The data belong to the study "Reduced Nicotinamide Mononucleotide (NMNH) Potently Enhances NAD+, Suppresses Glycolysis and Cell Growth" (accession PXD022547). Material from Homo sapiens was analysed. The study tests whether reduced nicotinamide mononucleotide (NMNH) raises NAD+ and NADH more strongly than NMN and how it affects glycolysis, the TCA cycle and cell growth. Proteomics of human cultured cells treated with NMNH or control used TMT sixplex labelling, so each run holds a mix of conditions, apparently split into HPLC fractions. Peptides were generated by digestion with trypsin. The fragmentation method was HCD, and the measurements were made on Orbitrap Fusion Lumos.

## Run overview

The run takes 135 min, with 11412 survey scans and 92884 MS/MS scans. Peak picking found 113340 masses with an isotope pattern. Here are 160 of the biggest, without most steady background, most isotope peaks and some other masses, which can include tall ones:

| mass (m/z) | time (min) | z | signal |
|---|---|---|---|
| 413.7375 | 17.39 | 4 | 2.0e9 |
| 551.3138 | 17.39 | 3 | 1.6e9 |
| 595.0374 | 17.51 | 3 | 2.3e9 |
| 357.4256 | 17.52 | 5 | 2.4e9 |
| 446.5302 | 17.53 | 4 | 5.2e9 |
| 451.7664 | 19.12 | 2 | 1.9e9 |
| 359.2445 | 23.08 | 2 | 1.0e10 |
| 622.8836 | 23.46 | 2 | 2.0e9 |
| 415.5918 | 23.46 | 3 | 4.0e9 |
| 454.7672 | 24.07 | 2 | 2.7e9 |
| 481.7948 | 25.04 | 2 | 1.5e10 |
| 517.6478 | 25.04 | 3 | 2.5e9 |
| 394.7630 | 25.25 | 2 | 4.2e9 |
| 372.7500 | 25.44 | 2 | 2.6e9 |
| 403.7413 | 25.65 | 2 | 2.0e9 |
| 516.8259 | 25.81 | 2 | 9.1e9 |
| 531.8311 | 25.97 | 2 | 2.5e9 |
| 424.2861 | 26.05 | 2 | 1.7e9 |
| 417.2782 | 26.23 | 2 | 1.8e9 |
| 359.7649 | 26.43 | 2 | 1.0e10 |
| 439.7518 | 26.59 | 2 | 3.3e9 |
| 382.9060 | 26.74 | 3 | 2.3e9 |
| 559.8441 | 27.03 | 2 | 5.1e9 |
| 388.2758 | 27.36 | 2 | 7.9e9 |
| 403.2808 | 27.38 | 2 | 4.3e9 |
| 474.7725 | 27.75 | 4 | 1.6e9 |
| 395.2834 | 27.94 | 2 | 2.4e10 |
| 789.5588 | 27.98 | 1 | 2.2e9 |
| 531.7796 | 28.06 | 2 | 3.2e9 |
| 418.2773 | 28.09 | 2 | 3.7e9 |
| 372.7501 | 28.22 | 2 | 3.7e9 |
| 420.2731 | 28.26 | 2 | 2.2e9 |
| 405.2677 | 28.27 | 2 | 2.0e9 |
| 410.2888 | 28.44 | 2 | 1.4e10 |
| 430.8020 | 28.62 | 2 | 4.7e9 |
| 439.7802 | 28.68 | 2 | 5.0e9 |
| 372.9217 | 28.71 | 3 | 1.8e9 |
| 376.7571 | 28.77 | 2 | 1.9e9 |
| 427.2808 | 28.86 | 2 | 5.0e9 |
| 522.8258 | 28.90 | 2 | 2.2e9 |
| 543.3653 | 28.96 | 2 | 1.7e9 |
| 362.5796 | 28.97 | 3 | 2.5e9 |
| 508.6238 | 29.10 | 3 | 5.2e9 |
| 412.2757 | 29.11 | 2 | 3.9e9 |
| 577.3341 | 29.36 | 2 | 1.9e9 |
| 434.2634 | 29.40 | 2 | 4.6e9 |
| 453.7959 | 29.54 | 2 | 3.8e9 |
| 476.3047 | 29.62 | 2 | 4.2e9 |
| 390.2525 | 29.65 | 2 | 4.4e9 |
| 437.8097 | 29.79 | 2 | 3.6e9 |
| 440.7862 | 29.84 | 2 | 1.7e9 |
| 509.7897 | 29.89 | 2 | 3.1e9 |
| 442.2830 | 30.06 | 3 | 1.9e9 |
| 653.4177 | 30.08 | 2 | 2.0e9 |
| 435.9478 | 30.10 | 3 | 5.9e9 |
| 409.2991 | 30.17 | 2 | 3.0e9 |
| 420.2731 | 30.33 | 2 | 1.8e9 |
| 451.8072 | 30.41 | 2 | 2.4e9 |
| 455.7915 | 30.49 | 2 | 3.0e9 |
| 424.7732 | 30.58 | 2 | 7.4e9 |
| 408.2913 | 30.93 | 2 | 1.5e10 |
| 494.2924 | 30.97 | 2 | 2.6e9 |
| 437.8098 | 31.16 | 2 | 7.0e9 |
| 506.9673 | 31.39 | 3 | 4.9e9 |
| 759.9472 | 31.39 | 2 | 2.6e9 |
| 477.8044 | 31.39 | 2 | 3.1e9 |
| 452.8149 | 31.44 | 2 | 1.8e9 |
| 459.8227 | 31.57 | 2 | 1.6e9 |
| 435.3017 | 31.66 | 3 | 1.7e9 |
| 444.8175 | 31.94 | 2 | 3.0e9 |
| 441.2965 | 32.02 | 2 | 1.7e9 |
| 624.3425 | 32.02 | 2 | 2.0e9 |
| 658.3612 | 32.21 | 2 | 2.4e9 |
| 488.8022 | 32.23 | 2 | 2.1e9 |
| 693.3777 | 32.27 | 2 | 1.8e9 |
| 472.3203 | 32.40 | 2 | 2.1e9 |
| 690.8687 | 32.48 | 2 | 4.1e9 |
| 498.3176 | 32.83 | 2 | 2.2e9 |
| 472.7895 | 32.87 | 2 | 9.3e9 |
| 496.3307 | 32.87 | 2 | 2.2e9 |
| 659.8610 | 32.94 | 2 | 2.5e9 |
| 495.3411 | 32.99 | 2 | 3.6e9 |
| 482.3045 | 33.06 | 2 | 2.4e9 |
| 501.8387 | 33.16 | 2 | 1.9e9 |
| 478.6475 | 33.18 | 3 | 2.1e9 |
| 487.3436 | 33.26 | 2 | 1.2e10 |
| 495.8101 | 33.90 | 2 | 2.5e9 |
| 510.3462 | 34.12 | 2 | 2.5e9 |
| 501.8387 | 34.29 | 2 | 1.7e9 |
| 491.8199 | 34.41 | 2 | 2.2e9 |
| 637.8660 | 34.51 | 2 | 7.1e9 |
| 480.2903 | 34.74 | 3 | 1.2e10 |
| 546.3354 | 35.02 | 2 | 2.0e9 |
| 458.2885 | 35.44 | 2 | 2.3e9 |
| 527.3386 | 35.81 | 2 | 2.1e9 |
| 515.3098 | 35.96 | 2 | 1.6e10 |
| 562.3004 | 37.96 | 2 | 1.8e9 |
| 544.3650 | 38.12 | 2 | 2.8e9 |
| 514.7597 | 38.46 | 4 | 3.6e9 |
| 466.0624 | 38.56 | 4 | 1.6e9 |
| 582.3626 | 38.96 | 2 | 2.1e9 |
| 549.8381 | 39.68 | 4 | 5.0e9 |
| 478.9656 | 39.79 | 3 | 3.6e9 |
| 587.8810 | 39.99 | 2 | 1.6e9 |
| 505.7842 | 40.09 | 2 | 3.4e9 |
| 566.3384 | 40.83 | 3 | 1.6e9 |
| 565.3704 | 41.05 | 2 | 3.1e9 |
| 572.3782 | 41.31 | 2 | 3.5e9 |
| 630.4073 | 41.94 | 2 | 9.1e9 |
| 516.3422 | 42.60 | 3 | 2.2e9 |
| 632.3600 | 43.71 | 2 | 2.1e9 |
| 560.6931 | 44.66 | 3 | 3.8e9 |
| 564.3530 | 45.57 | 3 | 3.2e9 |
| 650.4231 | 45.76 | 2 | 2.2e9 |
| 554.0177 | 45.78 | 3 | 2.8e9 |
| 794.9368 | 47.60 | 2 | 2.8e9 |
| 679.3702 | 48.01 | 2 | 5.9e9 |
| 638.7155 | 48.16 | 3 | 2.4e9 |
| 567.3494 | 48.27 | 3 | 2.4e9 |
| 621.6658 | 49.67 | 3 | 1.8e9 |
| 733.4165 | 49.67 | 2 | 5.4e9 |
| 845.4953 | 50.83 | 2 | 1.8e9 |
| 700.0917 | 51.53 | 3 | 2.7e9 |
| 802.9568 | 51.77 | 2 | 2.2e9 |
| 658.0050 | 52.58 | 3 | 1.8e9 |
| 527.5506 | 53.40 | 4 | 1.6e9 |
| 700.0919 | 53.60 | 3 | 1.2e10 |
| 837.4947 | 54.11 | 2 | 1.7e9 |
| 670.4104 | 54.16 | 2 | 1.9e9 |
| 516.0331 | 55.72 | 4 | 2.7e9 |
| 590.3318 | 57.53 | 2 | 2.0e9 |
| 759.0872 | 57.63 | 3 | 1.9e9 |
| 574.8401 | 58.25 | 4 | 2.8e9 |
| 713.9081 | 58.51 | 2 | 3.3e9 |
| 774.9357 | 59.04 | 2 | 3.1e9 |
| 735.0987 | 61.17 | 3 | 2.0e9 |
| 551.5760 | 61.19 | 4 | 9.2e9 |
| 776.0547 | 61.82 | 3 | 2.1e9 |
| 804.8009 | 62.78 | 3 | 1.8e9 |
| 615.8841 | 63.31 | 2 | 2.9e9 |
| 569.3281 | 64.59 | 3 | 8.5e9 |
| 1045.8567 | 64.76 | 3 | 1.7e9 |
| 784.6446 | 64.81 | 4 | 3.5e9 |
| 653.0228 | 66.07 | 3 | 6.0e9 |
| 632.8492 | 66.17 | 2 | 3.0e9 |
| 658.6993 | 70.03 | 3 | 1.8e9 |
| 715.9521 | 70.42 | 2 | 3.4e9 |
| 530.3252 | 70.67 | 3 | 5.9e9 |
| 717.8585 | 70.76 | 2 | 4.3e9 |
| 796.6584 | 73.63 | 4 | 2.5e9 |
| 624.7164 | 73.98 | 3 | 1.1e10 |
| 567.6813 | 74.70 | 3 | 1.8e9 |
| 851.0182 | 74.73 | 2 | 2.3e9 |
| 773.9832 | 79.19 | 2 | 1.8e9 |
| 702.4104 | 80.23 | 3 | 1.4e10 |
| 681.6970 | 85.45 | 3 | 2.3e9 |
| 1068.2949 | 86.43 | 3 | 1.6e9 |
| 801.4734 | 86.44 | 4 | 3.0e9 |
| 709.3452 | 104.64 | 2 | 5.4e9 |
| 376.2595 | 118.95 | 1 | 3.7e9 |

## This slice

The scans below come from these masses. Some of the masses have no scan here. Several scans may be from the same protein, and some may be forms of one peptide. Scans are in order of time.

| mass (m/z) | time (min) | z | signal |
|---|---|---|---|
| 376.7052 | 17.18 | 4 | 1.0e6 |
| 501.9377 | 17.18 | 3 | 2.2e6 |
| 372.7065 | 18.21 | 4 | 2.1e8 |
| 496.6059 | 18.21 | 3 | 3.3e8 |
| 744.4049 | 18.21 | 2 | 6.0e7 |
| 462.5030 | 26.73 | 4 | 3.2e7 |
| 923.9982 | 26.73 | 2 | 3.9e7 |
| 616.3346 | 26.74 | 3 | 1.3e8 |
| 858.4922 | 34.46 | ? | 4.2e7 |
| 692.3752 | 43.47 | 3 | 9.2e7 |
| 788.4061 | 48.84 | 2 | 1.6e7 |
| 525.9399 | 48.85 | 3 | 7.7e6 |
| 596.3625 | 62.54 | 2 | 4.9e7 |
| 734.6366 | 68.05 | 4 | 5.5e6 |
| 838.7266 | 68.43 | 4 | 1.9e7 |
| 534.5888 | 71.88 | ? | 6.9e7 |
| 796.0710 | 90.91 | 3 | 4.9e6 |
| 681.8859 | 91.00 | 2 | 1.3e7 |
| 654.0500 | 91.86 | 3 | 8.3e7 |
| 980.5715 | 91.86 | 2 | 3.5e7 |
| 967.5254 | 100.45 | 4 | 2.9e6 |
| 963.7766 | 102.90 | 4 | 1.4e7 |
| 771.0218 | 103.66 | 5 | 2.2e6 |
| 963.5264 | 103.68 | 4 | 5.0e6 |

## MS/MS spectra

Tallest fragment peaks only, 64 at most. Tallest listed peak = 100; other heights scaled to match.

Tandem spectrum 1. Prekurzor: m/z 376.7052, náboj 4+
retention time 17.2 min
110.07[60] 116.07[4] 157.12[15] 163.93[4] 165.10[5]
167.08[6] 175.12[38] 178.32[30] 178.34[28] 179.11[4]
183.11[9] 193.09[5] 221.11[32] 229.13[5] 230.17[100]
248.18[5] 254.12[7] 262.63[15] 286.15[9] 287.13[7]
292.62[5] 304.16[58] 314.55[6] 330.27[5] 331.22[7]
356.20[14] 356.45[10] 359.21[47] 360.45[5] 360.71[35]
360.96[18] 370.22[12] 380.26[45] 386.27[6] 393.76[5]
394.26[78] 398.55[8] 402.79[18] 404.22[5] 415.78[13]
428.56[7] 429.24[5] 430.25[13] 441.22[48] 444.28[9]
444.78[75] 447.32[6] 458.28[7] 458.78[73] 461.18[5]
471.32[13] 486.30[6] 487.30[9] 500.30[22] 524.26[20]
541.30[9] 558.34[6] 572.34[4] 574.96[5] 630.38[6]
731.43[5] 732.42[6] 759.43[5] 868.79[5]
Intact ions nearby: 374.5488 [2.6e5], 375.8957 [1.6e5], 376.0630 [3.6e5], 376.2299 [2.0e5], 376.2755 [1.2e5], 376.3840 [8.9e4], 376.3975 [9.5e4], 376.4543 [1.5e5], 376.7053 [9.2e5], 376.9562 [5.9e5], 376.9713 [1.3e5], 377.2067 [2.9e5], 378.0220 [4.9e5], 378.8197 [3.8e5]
Fragment matches:
175.12,y1 +R
304.16,y2 +E
441.22,y3 +H
221.11,y3++
359.21,b1 +[+229.1629]-E
430.25,b2 +A
394.26,b3++ +K[+229.1629]
458.78,b4++ +E
286.15,y2-H2O
287.13,y2-NH3
524.26,y4-CH4SO
331.22,a1
360.71,precursor-CH4SO++++
558.34,int(AK[+229.1629]E)
110.07,Imm-H
230.17,cleaved tag
360.96,precursor-CH4SO++++ iso1
Possible identities: {"[+229.1629]-EAK[+229.1629]EM[+15.9949]HER": "high, 99%"}

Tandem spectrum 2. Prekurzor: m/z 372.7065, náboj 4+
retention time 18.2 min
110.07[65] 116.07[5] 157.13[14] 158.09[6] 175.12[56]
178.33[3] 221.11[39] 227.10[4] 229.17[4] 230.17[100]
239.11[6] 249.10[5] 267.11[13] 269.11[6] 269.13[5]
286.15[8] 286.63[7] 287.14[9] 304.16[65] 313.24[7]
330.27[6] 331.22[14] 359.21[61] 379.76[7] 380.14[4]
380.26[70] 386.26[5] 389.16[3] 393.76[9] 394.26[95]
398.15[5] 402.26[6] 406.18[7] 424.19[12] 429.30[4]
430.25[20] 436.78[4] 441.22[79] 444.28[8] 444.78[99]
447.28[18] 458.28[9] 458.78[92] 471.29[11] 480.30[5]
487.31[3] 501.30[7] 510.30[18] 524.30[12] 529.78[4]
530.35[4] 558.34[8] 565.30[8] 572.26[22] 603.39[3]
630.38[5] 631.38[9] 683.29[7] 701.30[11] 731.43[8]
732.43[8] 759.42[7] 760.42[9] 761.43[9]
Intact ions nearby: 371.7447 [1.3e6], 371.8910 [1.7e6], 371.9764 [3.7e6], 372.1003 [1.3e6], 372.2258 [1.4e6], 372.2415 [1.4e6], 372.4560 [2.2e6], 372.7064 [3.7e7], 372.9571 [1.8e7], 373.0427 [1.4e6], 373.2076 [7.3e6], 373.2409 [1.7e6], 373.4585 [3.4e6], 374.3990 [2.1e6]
Against scan 1, the neutral mass is about 15.99 Da lighter. Shared peaks include scan 1's b1, b2, b3++, b4++, y1, y2, y3 and y3++.
Fragment matches:
175.12,y1 +R
304.16,y2 +E
441.22,y3 +H
221.11,y3++
572.26,y4 +M
286.63,y4++
701.30,y5 +E
529.78,y6++ +K[+229.1629]
565.30,y7++ +A
359.21,b1 +[+229.1629]-E
430.25,b2 +A
394.26,b3++ +K[+229.1629]
458.78,b4++ +E
524.30,b5++ +M
158.09,y1-NH3
286.15,y2-H2O
287.14,y2-NH3
424.19,y3-NH3
683.29,y5-H2O
331.22,a1
402.26,a2
239.11,int(HE-CO)
249.10,int(HE-H2O)
267.11,int(HE)
269.11,int(MH)
380.14,int(EMH-H2O)
398.15,int(EMH)
429.30,int(AK[+229.1629])
487.31,int(K[+229.1629]E)
558.34,int(AK[+229.1629]E)
110.07,Imm-H
230.17,cleaved tag
Possible identities: {"[+229.1629]-EAK[+229.1629]EMHER": "high, 99%"}

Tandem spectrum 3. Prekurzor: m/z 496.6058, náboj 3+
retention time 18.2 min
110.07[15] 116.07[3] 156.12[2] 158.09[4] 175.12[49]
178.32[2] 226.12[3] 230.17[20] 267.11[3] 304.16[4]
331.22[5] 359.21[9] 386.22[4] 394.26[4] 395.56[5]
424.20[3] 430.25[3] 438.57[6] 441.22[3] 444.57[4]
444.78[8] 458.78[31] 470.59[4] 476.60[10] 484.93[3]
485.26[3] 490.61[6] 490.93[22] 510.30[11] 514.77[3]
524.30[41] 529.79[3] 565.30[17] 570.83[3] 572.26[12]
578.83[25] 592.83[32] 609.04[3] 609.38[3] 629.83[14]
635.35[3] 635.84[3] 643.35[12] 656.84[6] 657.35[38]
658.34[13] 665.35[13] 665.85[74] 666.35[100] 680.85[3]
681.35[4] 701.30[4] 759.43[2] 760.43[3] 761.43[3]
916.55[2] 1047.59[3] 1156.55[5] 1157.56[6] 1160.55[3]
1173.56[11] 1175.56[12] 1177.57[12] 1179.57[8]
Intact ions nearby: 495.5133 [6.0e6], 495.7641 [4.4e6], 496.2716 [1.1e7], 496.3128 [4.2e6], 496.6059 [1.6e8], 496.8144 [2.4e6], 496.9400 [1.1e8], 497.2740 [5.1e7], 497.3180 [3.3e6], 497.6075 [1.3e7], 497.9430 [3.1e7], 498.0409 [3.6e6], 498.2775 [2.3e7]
The same neutral mass as scan 2, at another charge and at about the same time. Recurring here: that scan's b5++, y1, y2, y3, y4, y5, y6++ and y7++.
Fragment matches:
175.12,y1 +R
304.16,y2 +E
441.22,y3 +H
572.26,y4 +M
701.30,y5 +E
529.79,y6++ +K[+229.1629]
565.30,y7++ +A
359.21,b1 +[+229.1629]-E
430.25,b2 +A
394.26,b3++ +K[+229.1629]
916.55,b4 +E
458.78,b4++
1047.59,b5 +M
524.30,b5++
592.83,b6++ +H
657.35,b7++ +E
158.09,y1-NH3
424.20,y3-NH3
331.22,a1
490.61,precursor-H2O+++
490.93,precursor-NH3+++
267.11,int(HE)
110.07,Imm-H
230.17,cleaved tag
Possible identities: {"[+229.1629]-EAK[+229.1629]EMHER": "high, 99%"}

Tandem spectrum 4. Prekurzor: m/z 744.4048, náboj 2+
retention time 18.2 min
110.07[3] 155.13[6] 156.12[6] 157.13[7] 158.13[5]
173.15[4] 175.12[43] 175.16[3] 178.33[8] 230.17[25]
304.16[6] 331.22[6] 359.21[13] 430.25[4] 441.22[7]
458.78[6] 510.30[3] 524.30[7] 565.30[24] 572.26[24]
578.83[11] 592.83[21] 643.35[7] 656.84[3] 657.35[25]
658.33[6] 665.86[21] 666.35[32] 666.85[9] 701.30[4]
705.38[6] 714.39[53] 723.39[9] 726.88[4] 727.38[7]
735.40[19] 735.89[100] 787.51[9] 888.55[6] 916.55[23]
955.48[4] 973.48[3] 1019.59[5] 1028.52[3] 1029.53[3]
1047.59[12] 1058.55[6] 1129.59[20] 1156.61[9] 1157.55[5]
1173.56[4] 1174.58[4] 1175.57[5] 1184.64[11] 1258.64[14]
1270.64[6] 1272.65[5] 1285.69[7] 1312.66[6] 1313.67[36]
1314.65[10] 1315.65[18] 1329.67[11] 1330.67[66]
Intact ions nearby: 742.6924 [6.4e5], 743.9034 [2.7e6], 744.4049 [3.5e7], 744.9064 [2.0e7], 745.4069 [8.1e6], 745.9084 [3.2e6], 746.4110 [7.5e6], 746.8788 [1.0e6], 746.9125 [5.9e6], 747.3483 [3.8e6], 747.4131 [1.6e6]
Same neutral mass as scan 3, in a different charge state and at about the same time. Shared peaks include that scan's b6++, b7++, y1, y2, y3, y4, y5 and y7++.
Fragment matches:
175.12,y1 +R
304.16,y2 +E
441.22,y3 +H
572.26,y4 +M
701.30,y5 +E
1058.55,y6 +K[+229.1629]
1129.59,y7 +A
565.30,y7++
359.21,b1 +[+229.1629]-E
430.25,b2 +A
787.51,b3 +K[+229.1629]
916.55,b4 +E
458.78,b4++
1047.59,b5 +M
524.30,b5++
1184.64,b6 +H
592.83,b6++
657.35,b7++ +E
331.22,a1
888.55,a4
1019.59,a5
735.40,precursor-H2O++
735.89,precursor-NH3++
110.07,Imm-H
230.17,cleaved tag
Possible identities: {"[+229.1629]-EAK[+229.1629]EMHER": "high, 99%"}

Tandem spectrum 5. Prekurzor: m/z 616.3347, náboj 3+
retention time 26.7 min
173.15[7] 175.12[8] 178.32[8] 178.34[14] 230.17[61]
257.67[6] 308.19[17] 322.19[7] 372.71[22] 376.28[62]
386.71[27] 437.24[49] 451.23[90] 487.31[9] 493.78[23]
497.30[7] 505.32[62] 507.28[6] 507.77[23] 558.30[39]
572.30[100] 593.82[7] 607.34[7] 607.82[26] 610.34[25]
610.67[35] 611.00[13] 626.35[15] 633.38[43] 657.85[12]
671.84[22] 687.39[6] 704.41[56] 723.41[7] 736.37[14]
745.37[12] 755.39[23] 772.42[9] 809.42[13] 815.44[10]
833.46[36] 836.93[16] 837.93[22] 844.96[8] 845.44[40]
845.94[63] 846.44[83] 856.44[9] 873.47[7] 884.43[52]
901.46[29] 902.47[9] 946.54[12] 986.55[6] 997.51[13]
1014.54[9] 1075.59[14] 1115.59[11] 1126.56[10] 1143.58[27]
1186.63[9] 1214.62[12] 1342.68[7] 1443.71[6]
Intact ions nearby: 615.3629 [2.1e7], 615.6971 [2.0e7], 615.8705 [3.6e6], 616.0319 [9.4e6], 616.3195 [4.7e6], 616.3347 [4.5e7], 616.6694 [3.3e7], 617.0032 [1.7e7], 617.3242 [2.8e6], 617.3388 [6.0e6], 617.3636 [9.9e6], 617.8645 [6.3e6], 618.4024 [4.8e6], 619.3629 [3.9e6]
Fragment matches:
376.28,y1 +K[+229.1629]
505.32,y2 +E
633.38,y3 +Q
704.41,y4 +A
833.46,y5 +E
946.54,y6 +I
1075.59,y7 +E
257.67,b2++ +[+229.1629]-QR
322.19,b3++ +E
772.42,b4 +E
386.71,b4++
901.46,b5 +E
451.23,b5++
1014.54,b6 +I
507.77,b6++
1143.58,b7 +E
572.30,b7++
1214.62,b8 +A
607.82,b8++
1342.68,b9 +Q
671.84,b9++
736.37,b10++ +E
487.31,y2-H2O
308.19,y3-H2O++
687.39,y4-NH3
815.44,y5-H2O
1186.63,y8-H2O
593.82,y8-H2O++
497.30,b2-NH3
626.35,b3-NH3
755.39,b4-NH3
884.43,b5-NH3
997.51,b6-NH3
1126.56,b7-NH3
873.47,a5
986.55,a6
1115.59,a7
230.17,cleaved tag
Possible identities: {"[+229.1629]-QREEEIEAQEK[+229.1629]": "fairly high, 85%", "[+229.1629]-RQEEEIEAQEK[+229.1629]": "very low, 15%"}
Two adjacent residues could be the other way round.

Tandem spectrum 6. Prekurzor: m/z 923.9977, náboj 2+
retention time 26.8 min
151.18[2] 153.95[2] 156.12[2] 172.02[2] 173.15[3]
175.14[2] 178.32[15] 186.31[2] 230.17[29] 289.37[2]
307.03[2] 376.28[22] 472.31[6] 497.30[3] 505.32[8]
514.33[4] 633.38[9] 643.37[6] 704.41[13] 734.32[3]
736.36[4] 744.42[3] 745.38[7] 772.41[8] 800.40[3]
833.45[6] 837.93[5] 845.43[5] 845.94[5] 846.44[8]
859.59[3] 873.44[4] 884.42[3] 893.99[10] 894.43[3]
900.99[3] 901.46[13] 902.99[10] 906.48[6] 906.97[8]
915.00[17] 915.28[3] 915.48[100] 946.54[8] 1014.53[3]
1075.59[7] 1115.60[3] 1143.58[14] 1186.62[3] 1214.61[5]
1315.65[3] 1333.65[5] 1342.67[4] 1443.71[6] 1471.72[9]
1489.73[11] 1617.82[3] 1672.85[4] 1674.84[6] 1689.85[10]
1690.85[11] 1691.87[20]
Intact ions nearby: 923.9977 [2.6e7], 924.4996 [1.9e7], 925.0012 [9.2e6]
Same neutral mass as scan 5, at another charge and at about the same time. The peaks in common include scan 5's b10++, y1, y2, y3, y4, y5, y6 and y7.
Fragment matches:
376.28,y1 +K[+229.1629]
505.32,y2 +E
633.38,y3 +Q
704.41,y4 +A
833.45,y5 +E
946.54,y6 +I
1075.59,y7 +E
1333.65,y9 +EE
745.38,y10++ +R
514.33,b2 +[+229.1629]-QR
643.37,b3 +E
772.41,b4 +E
901.46,b5 +E
1014.53,b6 +I
1143.58,b7 +E
1214.61,b8 +A
1342.67,b9 +Q
1471.72,b10 +E
736.36,b10++
1186.62,y8-H2O
1315.65,y9-H2O
497.30,b2-NH3
884.42,b5-NH3
744.42,a4
915.00,precursor-H2O++
915.48,precursor-NH3++
230.17,cleaved tag
Possible identities: {"[+229.1629]-QREEEIEAQEK[+229.1629]": "high, 99%"}

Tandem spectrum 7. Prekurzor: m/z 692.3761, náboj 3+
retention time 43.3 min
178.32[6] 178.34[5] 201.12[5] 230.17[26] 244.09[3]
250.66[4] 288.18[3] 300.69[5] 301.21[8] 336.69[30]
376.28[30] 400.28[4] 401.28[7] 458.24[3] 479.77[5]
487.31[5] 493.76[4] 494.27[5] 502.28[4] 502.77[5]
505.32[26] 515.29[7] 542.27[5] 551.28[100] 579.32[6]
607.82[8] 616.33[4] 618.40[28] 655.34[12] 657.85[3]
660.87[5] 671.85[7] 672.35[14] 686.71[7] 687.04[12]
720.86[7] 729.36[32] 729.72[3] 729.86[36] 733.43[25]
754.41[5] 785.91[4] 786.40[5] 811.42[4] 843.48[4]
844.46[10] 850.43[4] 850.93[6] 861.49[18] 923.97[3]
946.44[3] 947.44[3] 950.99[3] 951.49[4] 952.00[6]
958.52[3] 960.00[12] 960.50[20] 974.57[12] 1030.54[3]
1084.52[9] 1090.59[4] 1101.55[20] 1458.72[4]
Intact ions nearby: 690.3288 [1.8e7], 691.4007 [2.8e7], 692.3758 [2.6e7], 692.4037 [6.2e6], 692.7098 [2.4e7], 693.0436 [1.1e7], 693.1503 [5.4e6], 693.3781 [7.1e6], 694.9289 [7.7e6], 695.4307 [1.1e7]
Fragment matches:
376.28,y1 +K[+229.1629]
505.32,y2 +E
618.40,y3 +L
733.43,y4 +D
861.49,y5 +Q
974.57,y6 +I
250.66,b3++ +[+229.1629]-GGR
336.69,b5++ +GD
458.24,b8++ +VGS
493.76,b9++ +A
1101.55,b10 +D
551.28,b10++
607.82,b11++ +I
671.85,b12++ +Q
729.36,b13++ +D
785.91,b14++ +L
850.43,b15++ +E
487.31,y2-H2O
843.48,y5-H2O
844.46,y5-NH3
655.34,b5-NH3
754.41,b6-NH3
811.42,b7-NH3
1084.52,b10-NH3
542.27,b10-H2O++
720.86,b13-NH3++
686.71,precursor-NH3+++
244.09,int(QD)
230.17,cleaved tag
494.27,b9++ iso1
687.04,precursor-NH3+++ iso1
729.86,b13++ iso1
850.93,b15++ iso1
Possible identities: {"[+229.1629]-GGRGDVGSADIQDLEK[+229.1629]": "high, 99%"}

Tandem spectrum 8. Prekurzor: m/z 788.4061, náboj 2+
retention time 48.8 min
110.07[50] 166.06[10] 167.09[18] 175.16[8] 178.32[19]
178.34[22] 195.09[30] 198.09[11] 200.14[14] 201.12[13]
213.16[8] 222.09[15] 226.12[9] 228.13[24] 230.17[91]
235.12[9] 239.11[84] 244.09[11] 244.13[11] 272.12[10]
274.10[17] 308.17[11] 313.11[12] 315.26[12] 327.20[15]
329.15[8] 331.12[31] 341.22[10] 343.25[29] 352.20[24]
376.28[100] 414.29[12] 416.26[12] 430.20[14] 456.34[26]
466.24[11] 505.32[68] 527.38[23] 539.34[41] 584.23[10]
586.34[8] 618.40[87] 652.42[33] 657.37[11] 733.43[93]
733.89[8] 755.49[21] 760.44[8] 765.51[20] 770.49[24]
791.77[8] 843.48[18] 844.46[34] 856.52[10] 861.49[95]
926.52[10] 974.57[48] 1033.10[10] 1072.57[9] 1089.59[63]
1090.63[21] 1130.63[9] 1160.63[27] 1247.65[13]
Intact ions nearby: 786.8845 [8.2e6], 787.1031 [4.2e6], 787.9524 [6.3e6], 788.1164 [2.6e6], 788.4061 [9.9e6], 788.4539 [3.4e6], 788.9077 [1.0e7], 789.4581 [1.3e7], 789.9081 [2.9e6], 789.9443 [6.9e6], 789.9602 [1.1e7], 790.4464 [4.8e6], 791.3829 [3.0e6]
Against scan 7, this peptide measures about 499.31 Da lighter. Shared peaks include scan 7's y1, y2, y3, y4, y5 and y6.
Fragment matches:
376.28,y1 +K[+229.1629]
505.32,y2 +E
618.40,y3 +L
733.43,y4 +D
861.49,y5 +Q
974.57,y6 +I
1089.59,y7 +D
1160.63,y8 +A
272.12,b3 +GDV
329.15,b4 +G
843.48,y5-H2O
844.46,y5-NH3
1072.57,y7-NH3
584.23,b7-H2O
244.13,a3
244.09,int(QD)
274.10,int(SAD)
331.12,int(GSAD)
230.17,cleaved tag
Possible identities: {"GDVGSADIQDLEK[+229.1629]": "high, 99%"}

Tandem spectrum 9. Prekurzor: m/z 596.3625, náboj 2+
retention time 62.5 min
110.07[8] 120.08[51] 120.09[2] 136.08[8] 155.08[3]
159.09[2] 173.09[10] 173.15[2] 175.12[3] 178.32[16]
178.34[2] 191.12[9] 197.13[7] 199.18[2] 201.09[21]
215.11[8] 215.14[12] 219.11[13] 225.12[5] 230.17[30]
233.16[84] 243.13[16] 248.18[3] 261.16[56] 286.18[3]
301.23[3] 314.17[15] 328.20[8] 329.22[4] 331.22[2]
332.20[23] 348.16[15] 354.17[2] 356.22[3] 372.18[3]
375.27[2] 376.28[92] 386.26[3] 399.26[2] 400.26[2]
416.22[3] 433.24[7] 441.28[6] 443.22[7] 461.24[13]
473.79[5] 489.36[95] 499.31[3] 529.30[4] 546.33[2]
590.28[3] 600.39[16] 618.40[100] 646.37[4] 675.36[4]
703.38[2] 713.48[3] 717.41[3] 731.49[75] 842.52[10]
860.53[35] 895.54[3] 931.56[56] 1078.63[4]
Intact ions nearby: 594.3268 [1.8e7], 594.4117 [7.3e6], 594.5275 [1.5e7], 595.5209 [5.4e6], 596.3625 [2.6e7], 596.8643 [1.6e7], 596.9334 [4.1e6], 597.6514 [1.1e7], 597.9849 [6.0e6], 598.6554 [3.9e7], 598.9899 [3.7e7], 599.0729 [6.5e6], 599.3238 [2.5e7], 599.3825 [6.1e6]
Fragment matches:
376.28,y1 +K[+229.1629]
489.36,y2 +I
618.40,y3 +E
731.49,y4 +L
860.53,y5 +E
931.56,y6 +A
1078.63,y7 +F
261.16,b2 +LF
332.20,b3 +A
461.24,b4 +E
600.39,y3-H2O
713.48,y4-H2O
842.52,y5-H2O
233.16,a2
433.24,a4
173.09,int(AE-CO)
191.12,int(FA-CO)
201.09,int(AE)
215.14,int(EL-CO)
219.11,int(FA)
225.12,int(EL-H2O)
243.13,int(EL)
314.17,int(AEL)
348.16,int(FAE)
356.22,int(LEI)
443.22,int(AELE)
120.08,Imm-F
230.17,cleaved tag
Possible identities: {"LFAELEIK[+229.1629]": "high, 99%"}

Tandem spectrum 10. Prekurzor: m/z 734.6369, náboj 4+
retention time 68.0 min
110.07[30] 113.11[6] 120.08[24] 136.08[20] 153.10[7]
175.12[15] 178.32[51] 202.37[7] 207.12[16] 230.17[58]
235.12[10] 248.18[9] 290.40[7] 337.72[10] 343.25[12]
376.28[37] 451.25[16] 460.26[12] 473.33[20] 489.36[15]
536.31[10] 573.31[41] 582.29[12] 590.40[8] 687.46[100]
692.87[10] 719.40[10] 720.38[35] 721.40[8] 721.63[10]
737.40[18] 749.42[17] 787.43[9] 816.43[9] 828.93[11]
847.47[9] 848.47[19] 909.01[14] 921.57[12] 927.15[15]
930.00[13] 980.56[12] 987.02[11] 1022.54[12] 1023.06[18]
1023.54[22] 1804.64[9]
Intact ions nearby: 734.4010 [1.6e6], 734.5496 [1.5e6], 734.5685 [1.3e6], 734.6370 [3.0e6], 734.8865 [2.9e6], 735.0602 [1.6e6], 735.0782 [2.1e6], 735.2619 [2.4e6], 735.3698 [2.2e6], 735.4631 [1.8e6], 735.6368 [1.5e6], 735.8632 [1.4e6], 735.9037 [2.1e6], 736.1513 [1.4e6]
Fragment matches:
376.28,y1 +K[+229.1629]
489.36,y2 +I
590.40,y3 +T
687.46,y4 +P
921.57,y6 +PH
692.87,y10++
749.42,y11++ +I
848.47,b5
460.26,b6++ +A
582.29,b8++ +ED
451.25,b6-H2O++
110.07,Imm-H
120.08,Imm-F
136.08,Imm-Y
230.17,cleaved tag
Possible identities: {"IDDFK[+229.1629]AEDFQIEGYNPHPTIK[+229.1629]": "high, 99%"}

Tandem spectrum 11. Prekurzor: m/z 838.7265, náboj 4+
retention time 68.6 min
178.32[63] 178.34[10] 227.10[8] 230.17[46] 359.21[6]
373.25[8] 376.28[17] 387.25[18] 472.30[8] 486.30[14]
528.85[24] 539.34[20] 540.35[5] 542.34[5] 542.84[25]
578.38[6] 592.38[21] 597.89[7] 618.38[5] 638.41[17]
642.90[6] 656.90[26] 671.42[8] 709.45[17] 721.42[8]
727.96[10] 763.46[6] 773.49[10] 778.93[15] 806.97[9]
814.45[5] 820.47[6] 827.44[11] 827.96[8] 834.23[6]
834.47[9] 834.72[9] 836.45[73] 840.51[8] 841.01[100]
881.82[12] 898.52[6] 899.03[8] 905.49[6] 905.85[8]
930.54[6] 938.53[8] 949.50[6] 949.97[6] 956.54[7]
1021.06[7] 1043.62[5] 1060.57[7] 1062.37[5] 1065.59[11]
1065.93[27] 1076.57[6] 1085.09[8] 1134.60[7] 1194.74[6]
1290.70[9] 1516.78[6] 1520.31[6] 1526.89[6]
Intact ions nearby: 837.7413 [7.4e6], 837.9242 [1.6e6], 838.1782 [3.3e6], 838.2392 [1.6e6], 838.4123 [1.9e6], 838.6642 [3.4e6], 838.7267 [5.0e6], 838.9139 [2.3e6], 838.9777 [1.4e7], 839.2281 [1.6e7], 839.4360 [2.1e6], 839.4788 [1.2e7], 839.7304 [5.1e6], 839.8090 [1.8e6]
Fragment matches:
376.28,y1 +K[+229.1629]
539.34,y2 +Y
638.41,y3 +V
709.45,y4 +A
597.89,y6++ +K[+229.1629]Q
671.42,y7++ +F
727.96,y8++ +L
841.01,y10++ +PE
898.52,y11++ +D
1134.60,y15++
359.21,b1 +[+229.1629]-E
773.49,b3 +GK[+229.1629]
387.25,b3++
486.30,b5++ +PT
542.84,b6++ +I
592.38,b7++ +V
656.90,b8++ +E
721.42,b9++ +E
778.93,b10++ +D
836.45,b11++ +D
949.50,b13++ +PE
881.82,b17+++
938.53,b19+++ +AV
820.47,y5-NH3
1076.57,y14-NH3++
827.44,b11-H2O++
834.23,precursor-H2O++++
834.47,precursor-NH3++++
227.10,int(PE)
230.17,cleaved tag
834.72,precursor-NH3++++ iso1
899.03,y11++ iso1
Possible identities: {"[+229.1629]-EGK[+229.1629]PTIVEEDDPELFK[+229.1629]QAVYK[+229.1629]": "high, 99%"}

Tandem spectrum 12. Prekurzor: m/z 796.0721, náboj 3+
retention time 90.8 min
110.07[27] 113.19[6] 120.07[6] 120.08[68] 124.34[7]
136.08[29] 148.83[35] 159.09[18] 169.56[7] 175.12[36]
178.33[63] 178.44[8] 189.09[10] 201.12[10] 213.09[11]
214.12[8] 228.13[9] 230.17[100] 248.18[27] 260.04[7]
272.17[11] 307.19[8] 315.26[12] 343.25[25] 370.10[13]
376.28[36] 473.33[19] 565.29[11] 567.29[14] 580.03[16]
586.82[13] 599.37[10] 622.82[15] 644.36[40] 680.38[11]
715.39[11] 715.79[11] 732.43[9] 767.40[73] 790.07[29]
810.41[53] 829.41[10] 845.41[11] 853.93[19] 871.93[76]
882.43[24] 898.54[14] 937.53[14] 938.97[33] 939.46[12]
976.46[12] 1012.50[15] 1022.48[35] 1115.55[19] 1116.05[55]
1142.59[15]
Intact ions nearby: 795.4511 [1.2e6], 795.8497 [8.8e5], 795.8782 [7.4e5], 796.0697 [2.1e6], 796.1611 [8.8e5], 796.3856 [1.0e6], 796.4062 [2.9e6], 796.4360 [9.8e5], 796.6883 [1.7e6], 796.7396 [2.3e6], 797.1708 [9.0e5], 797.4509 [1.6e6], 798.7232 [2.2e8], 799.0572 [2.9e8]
Fragment matches:
175.12,y1 +R
567.29,y5
680.38,y6 +L
767.40,y7 +S
882.43,y8 +D
1142.59,y10 +FL
871.93,y16++
1022.48,y18++ +WD
343.25,b1 +[+229.1629]-I
644.36,b3 +WD
715.39,b4 +A
622.82,b9++
810.41,b12++ +FLD
853.93,b13++ +S
938.97,b15++ +LG
1012.50,b16++ +F
845.41,b13-NH3++
315.26,a1
790.07,precursor-H2O+++
189.09,int(ST)
201.12,int(SL)
120.08,Imm-F
159.09,Imm-W
230.17,cleaved tag
Possible identities: {"[+229.1629]-IWDANGSRDFLDSLGFSTR": "high, 99%"}

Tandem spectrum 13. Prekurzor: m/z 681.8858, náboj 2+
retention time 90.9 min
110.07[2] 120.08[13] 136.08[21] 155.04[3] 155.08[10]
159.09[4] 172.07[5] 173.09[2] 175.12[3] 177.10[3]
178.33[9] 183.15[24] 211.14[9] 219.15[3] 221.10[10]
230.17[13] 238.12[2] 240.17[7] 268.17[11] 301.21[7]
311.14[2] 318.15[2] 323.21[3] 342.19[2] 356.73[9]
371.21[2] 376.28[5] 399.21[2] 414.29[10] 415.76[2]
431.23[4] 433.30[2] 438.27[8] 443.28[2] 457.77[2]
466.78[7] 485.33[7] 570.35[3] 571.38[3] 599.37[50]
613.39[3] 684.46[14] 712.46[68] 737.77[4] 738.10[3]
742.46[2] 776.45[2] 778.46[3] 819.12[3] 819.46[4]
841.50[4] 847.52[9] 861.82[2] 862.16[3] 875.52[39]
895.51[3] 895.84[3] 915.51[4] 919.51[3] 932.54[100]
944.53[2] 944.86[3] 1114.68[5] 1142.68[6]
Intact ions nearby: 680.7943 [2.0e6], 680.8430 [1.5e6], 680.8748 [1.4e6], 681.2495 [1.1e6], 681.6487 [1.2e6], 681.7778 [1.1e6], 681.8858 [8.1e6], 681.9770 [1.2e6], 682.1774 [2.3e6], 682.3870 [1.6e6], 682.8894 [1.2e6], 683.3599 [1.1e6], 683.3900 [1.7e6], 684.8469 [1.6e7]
Fragment matches:
221.10,y2 +MA
431.23,y4 +PL
301.21,b1 +[+229.1629]-A
414.29,b2 +I
485.33,b3 +A
599.37,b4 +N
712.46,b5 +L
875.52,b6 +Y
932.54,b7 +G
1142.68,b9 +PL
915.51,b7-NH3
571.38,a4
684.46,a5
847.52,a6
1114.68,a9
155.08,int(GP)
183.15,int(PL-CO)
211.14,int(PL)
268.17,int(GPL)
318.15,int(YGP)
342.19,int(PLM)
399.21,int(GPLM)
136.08,Imm-Y
230.17,cleaved tag
Possible identities: {"[+229.1629]-AIANLYGPLMA": "high, 99%"}

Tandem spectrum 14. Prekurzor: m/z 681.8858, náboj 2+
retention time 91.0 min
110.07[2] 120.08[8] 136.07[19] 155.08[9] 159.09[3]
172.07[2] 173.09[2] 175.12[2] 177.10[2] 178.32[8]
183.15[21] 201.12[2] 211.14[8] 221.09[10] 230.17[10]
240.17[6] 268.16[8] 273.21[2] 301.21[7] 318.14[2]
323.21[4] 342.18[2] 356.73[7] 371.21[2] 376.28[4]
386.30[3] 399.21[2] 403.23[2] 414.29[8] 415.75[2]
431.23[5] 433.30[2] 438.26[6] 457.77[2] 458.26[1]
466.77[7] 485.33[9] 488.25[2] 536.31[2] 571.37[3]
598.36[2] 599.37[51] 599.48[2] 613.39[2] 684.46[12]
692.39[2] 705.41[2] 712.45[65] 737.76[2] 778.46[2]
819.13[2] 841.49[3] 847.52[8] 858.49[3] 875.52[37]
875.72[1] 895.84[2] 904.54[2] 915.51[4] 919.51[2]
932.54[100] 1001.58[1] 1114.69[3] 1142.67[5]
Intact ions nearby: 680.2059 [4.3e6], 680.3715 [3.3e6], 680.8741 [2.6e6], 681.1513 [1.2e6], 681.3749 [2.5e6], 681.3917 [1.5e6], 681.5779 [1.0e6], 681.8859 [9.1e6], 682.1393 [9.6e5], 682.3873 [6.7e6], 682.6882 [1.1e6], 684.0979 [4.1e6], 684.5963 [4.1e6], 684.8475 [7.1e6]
The same precursor as scan 13 and at about the same time. Recurring here: scan 13's b3, b4, b5, b6, b7, b9, y2 and y4.
Fragment matches:
221.09,y2 +MA
431.23,y4 +PL
488.25,y5 +G
301.21,b1 +[+229.1629]-A
414.29,b2 +I
485.33,b3 +A
599.37,b4 +N
712.45,b5 +L
875.52,b6 +Y
932.54,b7 +G
1142.67,b9 +PL
858.49,b6-NH3
915.51,b7-NH3
273.21,a1
386.30,a2
571.37,a4
684.46,a5
847.52,a6
904.54,a7
1114.69,a9
155.08,int(GP)
183.15,int(PL-CO)
211.14,int(PL)
268.16,int(GPL)
318.14,int(YGP)
342.18,int(PLM)
399.21,int(GPLM)
136.07,Imm-Y
230.17,cleaved tag
Possible identities: {"[+229.1629]-AIANLYGPLMA": "high, 99%"}

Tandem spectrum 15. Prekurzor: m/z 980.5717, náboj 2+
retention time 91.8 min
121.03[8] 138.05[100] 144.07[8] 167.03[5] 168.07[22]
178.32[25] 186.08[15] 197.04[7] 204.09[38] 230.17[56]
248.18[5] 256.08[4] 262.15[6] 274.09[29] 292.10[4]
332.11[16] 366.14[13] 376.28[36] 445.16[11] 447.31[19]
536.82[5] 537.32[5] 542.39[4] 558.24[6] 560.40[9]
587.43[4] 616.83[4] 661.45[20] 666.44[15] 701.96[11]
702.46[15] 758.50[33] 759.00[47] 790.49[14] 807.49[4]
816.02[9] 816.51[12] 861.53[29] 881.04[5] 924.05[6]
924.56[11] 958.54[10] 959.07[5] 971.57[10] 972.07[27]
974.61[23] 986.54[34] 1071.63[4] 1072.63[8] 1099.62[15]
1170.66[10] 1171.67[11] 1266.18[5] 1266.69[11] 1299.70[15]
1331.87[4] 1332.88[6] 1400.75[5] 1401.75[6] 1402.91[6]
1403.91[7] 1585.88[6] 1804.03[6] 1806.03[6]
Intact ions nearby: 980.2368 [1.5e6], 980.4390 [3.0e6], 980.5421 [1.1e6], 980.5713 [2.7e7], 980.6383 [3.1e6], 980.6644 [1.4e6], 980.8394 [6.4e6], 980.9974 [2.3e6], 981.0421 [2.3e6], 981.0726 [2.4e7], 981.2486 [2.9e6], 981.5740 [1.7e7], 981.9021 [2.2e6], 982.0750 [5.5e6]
Fragment matches:
376.28,y1 +K[+229.1629]
447.31,y2 +A
560.40,y3 +L
661.45,y4 +T
790.49,y5 +E
861.53,y6 +A
974.61,y7 +L
1331.87,y8 +K[+229.1629]
666.44,y8++
1402.91,y9 +A
701.96,y9++
758.50,y10++ +I
816.02,y11++ +D
924.05,y13++ +SE
445.16,b4
558.24,b5 +I
986.54,b7 +AK[+229.1629]
1099.62,b8 +L
1170.66,b9 +A
1299.70,b10 +E
1400.75,b11 +T
542.39,y3-H2O
958.54,a7
1071.63,a8
971.57,precursor-H2O++
332.11,int(SED)
230.17,cleaved tag
702.46,y9++ iso1
759.00,y10++ iso1
924.56,y13++ iso1
1171.67,b9 iso1
1332.88,y8 iso1
1401.75,b11 iso1
1403.91,y9 iso1
Possible identities: {"[+42.0106]-ASEDIAK[+229.1629]LAETLAK[+229.1629]": "high, 99%"}

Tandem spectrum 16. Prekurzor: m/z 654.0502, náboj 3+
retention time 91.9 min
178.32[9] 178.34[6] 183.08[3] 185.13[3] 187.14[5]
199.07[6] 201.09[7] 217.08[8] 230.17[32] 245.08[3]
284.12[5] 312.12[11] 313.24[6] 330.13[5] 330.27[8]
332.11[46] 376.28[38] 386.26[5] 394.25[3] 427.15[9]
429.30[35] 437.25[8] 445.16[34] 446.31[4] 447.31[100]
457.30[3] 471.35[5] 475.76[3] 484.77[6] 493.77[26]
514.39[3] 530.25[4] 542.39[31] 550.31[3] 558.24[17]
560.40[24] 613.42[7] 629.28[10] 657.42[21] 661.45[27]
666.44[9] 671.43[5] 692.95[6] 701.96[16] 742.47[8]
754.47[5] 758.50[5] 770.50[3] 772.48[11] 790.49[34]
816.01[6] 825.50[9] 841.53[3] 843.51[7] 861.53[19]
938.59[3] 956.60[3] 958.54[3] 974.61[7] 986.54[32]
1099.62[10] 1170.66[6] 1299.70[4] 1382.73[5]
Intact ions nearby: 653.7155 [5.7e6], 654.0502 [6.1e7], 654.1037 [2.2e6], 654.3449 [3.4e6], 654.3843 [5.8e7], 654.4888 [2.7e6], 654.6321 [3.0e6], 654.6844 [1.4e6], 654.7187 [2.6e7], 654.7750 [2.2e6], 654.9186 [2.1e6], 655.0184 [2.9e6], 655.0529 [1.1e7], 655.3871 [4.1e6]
Same neutral mass as scan 15, in a different charge state and at about the same time. Shared peaks include that scan's y4, y5, y6, y7, y8++, y9++, y10++ and y11++.
Fragment matches:
376.28,y1 +K[+229.1629]
447.31,y2 +A
560.40,y3 +L
661.45,y4 +T
790.49,y5 +E
861.53,y6 +A
974.61,y7 +L
666.44,y8++ +K[+229.1629]
701.96,y9++ +A
758.50,y10++ +I
816.01,y11++ +D
201.09,b2 +[+42.0106]-AS
330.13,b3 +E
445.16,b4 +D
558.24,b5 +I
629.28,b6 +A
986.54,b7 +K[+229.1629]
493.77,b7++
1099.62,b8 +L
550.31,b8++
1170.66,b9 +A
1299.70,b10 +E
429.30,y2-H2O
542.39,y3-H2O
772.48,y5-H2O
843.51,y6-H2O
956.60,y7-H2O
692.95,y9-H2O++
183.08,b2-H2O
312.12,b3-H2O
427.15,b4-H2O
484.77,b7-H2O++
1382.73,b11-H2O
530.25,a5
958.54,a7
185.13,int(IA)
199.07,int(SE-H2O)
217.08,int(SE)
245.08,int(ED)
332.11,int(SED)
471.35,int(K[+229.1629]L)
613.42,int(AK[+229.1629]LA)
657.42,int(DIAK[+229.1629])
671.43,int(K[+229.1629]LAE)
230.17,cleaved tag
Possible identities: {"[+42.0106]-ASEDIAK[+229.1629]LAETLAK[+229.1629]": "high, 99%"}

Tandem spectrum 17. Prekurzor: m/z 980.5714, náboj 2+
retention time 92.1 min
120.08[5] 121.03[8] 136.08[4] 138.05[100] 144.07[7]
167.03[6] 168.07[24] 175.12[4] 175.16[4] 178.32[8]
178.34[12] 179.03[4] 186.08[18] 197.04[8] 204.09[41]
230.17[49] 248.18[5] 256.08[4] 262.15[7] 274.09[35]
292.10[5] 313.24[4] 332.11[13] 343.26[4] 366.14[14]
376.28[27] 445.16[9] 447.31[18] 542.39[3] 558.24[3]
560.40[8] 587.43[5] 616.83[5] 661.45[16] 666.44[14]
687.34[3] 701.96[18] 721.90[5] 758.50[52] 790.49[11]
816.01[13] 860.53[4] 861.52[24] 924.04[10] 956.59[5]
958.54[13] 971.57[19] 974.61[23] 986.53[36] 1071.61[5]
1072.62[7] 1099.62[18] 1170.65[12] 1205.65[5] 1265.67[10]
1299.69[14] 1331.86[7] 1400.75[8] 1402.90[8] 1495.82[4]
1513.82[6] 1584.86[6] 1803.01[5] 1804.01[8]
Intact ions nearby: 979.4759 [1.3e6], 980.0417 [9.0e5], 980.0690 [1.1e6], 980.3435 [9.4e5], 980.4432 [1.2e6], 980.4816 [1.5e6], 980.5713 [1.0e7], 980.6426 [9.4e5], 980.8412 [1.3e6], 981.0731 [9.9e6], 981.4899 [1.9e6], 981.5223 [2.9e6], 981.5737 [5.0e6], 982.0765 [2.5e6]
The same neutral mass as scan 16, at another charge and at about the same time. Recurring here: that scan's y4, y5, y6, y7, y8++, y9++, y10++ and y11++.
Fragment matches:
376.28,y1 +K[+229.1629]
447.31,y2 +A
560.40,y3 +L
661.45,y4 +T
790.49,y5 +E
861.52,y6 +A
974.61,y7 +L
1331.86,y8 +K[+229.1629]
666.44,y8++
1402.90,y9 +A
701.96,y9++
758.50,y10++ +I
816.01,y11++ +D
924.04,y13++ +SE
445.16,b4
558.24,b5 +I
986.53,b7 +AK[+229.1629]
1099.62,b8 +L
1170.65,b9 +A
1299.69,b10 +E
1400.75,b11 +T
1513.82,b12 +L
1584.86,b13 +A
542.39,y3-H2O
1495.82,b12-H2O
958.54,a7
971.57,precursor-H2O++
332.11,int(SED)
230.17,cleaved tag
Possible identities: {"[+42.0106]-ASEDIAK[+229.1629]LAETLAK[+229.1629]": "high, 99%"}

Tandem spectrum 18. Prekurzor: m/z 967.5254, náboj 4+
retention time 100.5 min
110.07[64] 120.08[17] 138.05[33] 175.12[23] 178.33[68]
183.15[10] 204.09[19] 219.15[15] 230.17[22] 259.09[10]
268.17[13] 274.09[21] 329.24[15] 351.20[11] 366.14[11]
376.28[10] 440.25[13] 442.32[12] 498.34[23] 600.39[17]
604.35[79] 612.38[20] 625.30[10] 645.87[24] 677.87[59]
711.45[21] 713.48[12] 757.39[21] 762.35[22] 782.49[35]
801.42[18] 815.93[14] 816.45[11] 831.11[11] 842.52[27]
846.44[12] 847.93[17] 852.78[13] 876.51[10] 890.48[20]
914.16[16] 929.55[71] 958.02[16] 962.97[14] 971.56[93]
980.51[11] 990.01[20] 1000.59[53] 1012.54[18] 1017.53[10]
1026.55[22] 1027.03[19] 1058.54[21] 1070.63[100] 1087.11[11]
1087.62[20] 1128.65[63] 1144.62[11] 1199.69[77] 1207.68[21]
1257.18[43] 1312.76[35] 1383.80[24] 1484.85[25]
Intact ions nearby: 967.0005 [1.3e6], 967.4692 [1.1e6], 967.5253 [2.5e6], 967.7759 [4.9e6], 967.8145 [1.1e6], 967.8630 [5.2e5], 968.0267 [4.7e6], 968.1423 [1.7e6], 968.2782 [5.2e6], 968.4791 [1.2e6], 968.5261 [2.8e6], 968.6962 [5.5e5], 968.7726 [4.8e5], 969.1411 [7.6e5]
Fragment matches:
175.12,y1 +R
498.34,y4 +PLL
612.38,y5 +N
711.45,y6 +V
782.49,y7 +A
929.55,y8 +F
1000.59,y9 +A
1128.65,y10 +Q
1199.69,y11 +A
1312.76,y12 +L
1383.80,y13 +A
1484.85,y14 +T
876.51,y17++ +PGI
1087.11,y21++
1144.62,y22++ +N[+0.9840]
1257.18,y24++ +PQ
329.24,b1 +[+229.1629]-V
442.32,b2 +I
600.39,b4 +GT
713.48,b5 +L
842.52,b6 +E
971.56,b7 +E
1070.63,b8 +V
1207.68,b9 +H
604.35,b9++
677.87,b10++ +M[+15.9949]
847.93,b13++ +PQN[+0.9840]
990.01,b16++ +GIN
1058.54,b17++ +H
757.39,b19+++ +PG
259.09,int(EE)
268.17,int(PGI)
440.25,int(PGITA)
625.30,int(PQN[+0.9840]GIN)
110.07,Imm-H
120.08,Imm-F
230.17,cleaved tag
1087.62,y21++ iso1
Possible identities: {"[+229.1629]-VIGTLEEVHM[+15.9949]PQN[+0.9840]GINHPGITALAQAFAVNPLLR": "high, 98%"}

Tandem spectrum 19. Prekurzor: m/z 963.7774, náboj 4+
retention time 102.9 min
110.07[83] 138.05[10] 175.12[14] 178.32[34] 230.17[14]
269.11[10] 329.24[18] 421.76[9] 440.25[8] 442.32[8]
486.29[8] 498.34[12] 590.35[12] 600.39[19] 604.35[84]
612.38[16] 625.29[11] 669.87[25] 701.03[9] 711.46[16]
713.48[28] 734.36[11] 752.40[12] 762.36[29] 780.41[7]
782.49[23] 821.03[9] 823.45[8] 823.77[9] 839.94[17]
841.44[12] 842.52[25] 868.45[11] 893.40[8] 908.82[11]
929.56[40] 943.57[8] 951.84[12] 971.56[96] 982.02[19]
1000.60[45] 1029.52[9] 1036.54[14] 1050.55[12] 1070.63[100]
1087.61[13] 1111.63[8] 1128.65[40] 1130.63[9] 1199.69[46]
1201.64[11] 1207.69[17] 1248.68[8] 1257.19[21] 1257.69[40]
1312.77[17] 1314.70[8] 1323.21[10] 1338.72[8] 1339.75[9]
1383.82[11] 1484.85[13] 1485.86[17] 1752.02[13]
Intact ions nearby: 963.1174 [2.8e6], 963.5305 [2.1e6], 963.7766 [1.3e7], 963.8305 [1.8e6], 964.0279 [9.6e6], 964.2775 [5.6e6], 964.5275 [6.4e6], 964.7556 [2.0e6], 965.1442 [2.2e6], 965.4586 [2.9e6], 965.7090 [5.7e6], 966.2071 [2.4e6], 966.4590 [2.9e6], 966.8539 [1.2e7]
Fragment matches:
175.12,y1 +R
498.34,y4 +PLL
612.38,y5 +N
711.46,y6 +V
782.49,y7 +A
929.56,y8 +F
1000.60,y9 +A
1128.65,y10 +Q
1199.69,y11 +A
1312.77,y12 +L
1383.82,y13 +A
1484.85,y14 +T
1752.02,y17 +PGI
1257.19,y24++
329.24,b1 +[+229.1629]-V
442.32,b2 +I
600.39,b4 +GT
713.48,b5 +L
842.52,b6 +E
971.56,b7 +E
1070.63,b8 +V
1207.69,b9 +H
604.35,b9++
1338.72,b10 +M
669.87,b10++
839.94,b13++ +PQN[+0.9840]
868.45,b14++ +G
982.02,b16++ +IN
1050.55,b17++ +H
1111.63,y10-NH3
1248.68,y24-NH3++
943.57,a7
269.11,int(HM)
440.25,int(PGITA)
625.29,int(PQN[+0.9840]GIN)
110.07,Imm-H
230.17,cleaved tag
1257.69,y24++ iso1
1485.86,y14 iso1
Possible identities: {"[+229.1629]-VIGTLEEVHMPQN[+0.9840]GINHPGITALAQAFAVNPLLR isolated at M+1": "fairly high, 85%", "something unlisted": "very low, 15%"}

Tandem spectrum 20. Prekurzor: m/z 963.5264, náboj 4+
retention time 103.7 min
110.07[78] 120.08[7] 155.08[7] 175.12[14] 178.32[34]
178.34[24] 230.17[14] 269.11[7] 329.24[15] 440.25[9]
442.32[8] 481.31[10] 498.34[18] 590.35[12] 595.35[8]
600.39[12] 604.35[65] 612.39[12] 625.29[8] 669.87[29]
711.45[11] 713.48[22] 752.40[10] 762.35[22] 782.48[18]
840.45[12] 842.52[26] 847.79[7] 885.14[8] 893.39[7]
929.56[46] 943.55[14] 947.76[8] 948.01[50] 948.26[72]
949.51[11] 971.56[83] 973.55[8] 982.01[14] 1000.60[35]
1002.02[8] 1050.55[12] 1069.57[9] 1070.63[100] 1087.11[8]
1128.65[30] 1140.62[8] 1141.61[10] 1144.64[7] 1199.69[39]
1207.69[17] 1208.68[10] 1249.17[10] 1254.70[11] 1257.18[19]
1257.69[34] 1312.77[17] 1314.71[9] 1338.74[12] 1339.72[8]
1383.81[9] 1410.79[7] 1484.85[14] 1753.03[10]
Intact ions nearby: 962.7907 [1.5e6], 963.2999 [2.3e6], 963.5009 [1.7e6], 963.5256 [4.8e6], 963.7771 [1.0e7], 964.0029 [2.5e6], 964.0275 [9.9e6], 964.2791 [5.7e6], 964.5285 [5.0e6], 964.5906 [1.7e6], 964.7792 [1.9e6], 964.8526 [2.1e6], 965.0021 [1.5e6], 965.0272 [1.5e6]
Against scan 18, the neutral mass is about 16.00 Da lighter. Recurring here: that scan's y10, y11, y12, y13, y14, y21++, y22++ and y24++. Shifted by that mass, divided by the ion's charge: scan 18's b10++ to 669.87, b16++ to 982.01, b17++ to 1050.55.
Fragment matches:
175.12,y1 +R
498.34,y4 +PLL
612.39,y5 +N
711.45,y6 +V
782.48,y7 +A
929.56,y8 +F
1000.60,y9 +A
1128.65,y10 +Q
1199.69,y11 +A
1312.77,y12 +L
1383.81,y13 +A
1484.85,y14 +T
1087.11,y21++
1144.64,y22++ +N[+0.9840]
1257.18,y24++ +PQ
329.24,b1 +[+229.1629]-V
442.32,b2 +I
600.39,b4 +GT
713.48,b5 +L
842.52,b6 +E
971.56,b7 +E
1070.63,b8 +V
1207.69,b9 +H
604.35,b9++
1338.74,b10 +M
669.87,b10++
982.01,b16++
1050.55,b17++ +H
481.31,y4-NH3
595.35,y5-NH3
155.08,int(PG)
269.11,int(HM)
440.25,int(PGITA)
625.29,int(PQN[+0.9840]GIN)
110.07,Imm-H
120.08,Imm-F
230.17,cleaved tag
1257.69,y24++ iso1
Possible identities: {"[+229.1629]-VIGTLEEVHMPQN[+0.9840]GINHPGITALAQAFAVNPLLR": "fairly high, 95%"}

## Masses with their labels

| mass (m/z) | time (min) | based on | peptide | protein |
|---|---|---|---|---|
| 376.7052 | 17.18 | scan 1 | [+229.1629]-EAK[+229.1629]EM[+15.9949]HER | DNAJC8 |
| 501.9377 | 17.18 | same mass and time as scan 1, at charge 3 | [+229.1629]-EAK[+229.1629]EM[+15.9949]HER | DNAJC8 |
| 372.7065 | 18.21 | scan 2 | [+229.1629]-EAK[+229.1629]EMHER | DNAJC8 |
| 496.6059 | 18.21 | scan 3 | [+229.1629]-EAK[+229.1629]EMHER | DNAJC8 |
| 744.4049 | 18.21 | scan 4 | [+229.1629]-EAK[+229.1629]EMHER | DNAJC8 |
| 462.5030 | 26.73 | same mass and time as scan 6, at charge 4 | [+229.1629]-QREEEIEAQEK[+229.1629] | DNAJC8 |
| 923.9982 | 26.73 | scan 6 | [+229.1629]-QREEEIEAQEK[+229.1629] | DNAJC8 |
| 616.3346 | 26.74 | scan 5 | [+229.1629]-QREEEIEAQEK[+229.1629] | DNAJC8 |
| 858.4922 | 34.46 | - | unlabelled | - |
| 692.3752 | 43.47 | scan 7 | [+229.1629]-GGRGDVGSADIQDLEK[+229.1629] | SRPRB |
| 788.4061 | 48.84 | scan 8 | GDVGSADIQDLEK[+229.1629] | SRPRB |
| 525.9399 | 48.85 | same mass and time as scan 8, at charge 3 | GDVGSADIQDLEK[+229.1629] | SRPRB |
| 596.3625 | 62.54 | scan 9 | LFAELEIK[+229.1629] | DNAJC8 |
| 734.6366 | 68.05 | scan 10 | IDDFK[+229.1629]AEDFQIEGYNPHPTIK[+229.1629] | TYMS |
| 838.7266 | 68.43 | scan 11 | [+229.1629]-EGK[+229.1629]PTIVEEDDPELFK[+229.1629]QAVYK[+229.1629] | DNAJC8 |
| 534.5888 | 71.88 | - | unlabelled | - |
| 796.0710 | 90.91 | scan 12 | [+229.1629]-IWDANGSRDFLDSLGFSTR | TYMS |
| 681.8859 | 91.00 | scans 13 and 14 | [+229.1629]-AIANLYGPLMA | RANGAP1 |
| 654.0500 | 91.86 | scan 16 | [+42.0106]-ASEDIAK[+229.1629]LAETLAK[+229.1629] | RANGAP1 |
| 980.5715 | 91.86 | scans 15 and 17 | [+42.0106]-ASEDIAK[+229.1629]LAETLAK[+229.1629] | RANGAP1 |
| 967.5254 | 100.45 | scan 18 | [+229.1629]-VIGTLEEVHM[+15.9949]PQN[+0.9840]GINHPGITALAQAFAVNPLLR | RANGAP1 |
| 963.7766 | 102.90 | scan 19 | [+229.1629]-VIGTLEEVHMPQN[+0.9840]GINHPGITALAQAFAVNPLLR isolated at M+1 | RANGAP1 |
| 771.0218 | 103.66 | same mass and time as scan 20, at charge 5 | [+229.1629]-VIGTLEEVHMPQN[+0.9840]GINHPGITALAQAFAVNPLLR | RANGAP1 |
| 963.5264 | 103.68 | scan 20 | [+229.1629]-VIGTLEEVHMPQN[+0.9840]GINHPGITALAQAFAVNPLLR | RANGAP1 |

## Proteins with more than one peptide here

- Scans 1, 2, 3, 4, 5, 6, 9 and 11: 4 peptides of DnaJ homolog subfamily C member 8 (DNAJC8, O75937). These scans cover residues 144-164, 169-176, 181-188 and 191-201 of its 253 residues.
- Scans 7 and 8: 2 peptides of Signal recognition particle receptor subunit beta (SRPRB, Q9Y5M8). These scans cover residues 250-265 of its 271 residues.
- Scans 10 and 12: 2 peptides of Thymidylate synthase (TYMS, P04818). These scans cover residues 108-126 and 288-308 of its 313 residues.
- Scans 13, 14, 15, 16, 17, 18, 19 and 20: 3 peptides of Ran GTPase-activating protein 1 (RANGAP1, P46060). These scans cover residues 2-15, 206-239 and 531-541 of its 587 residues.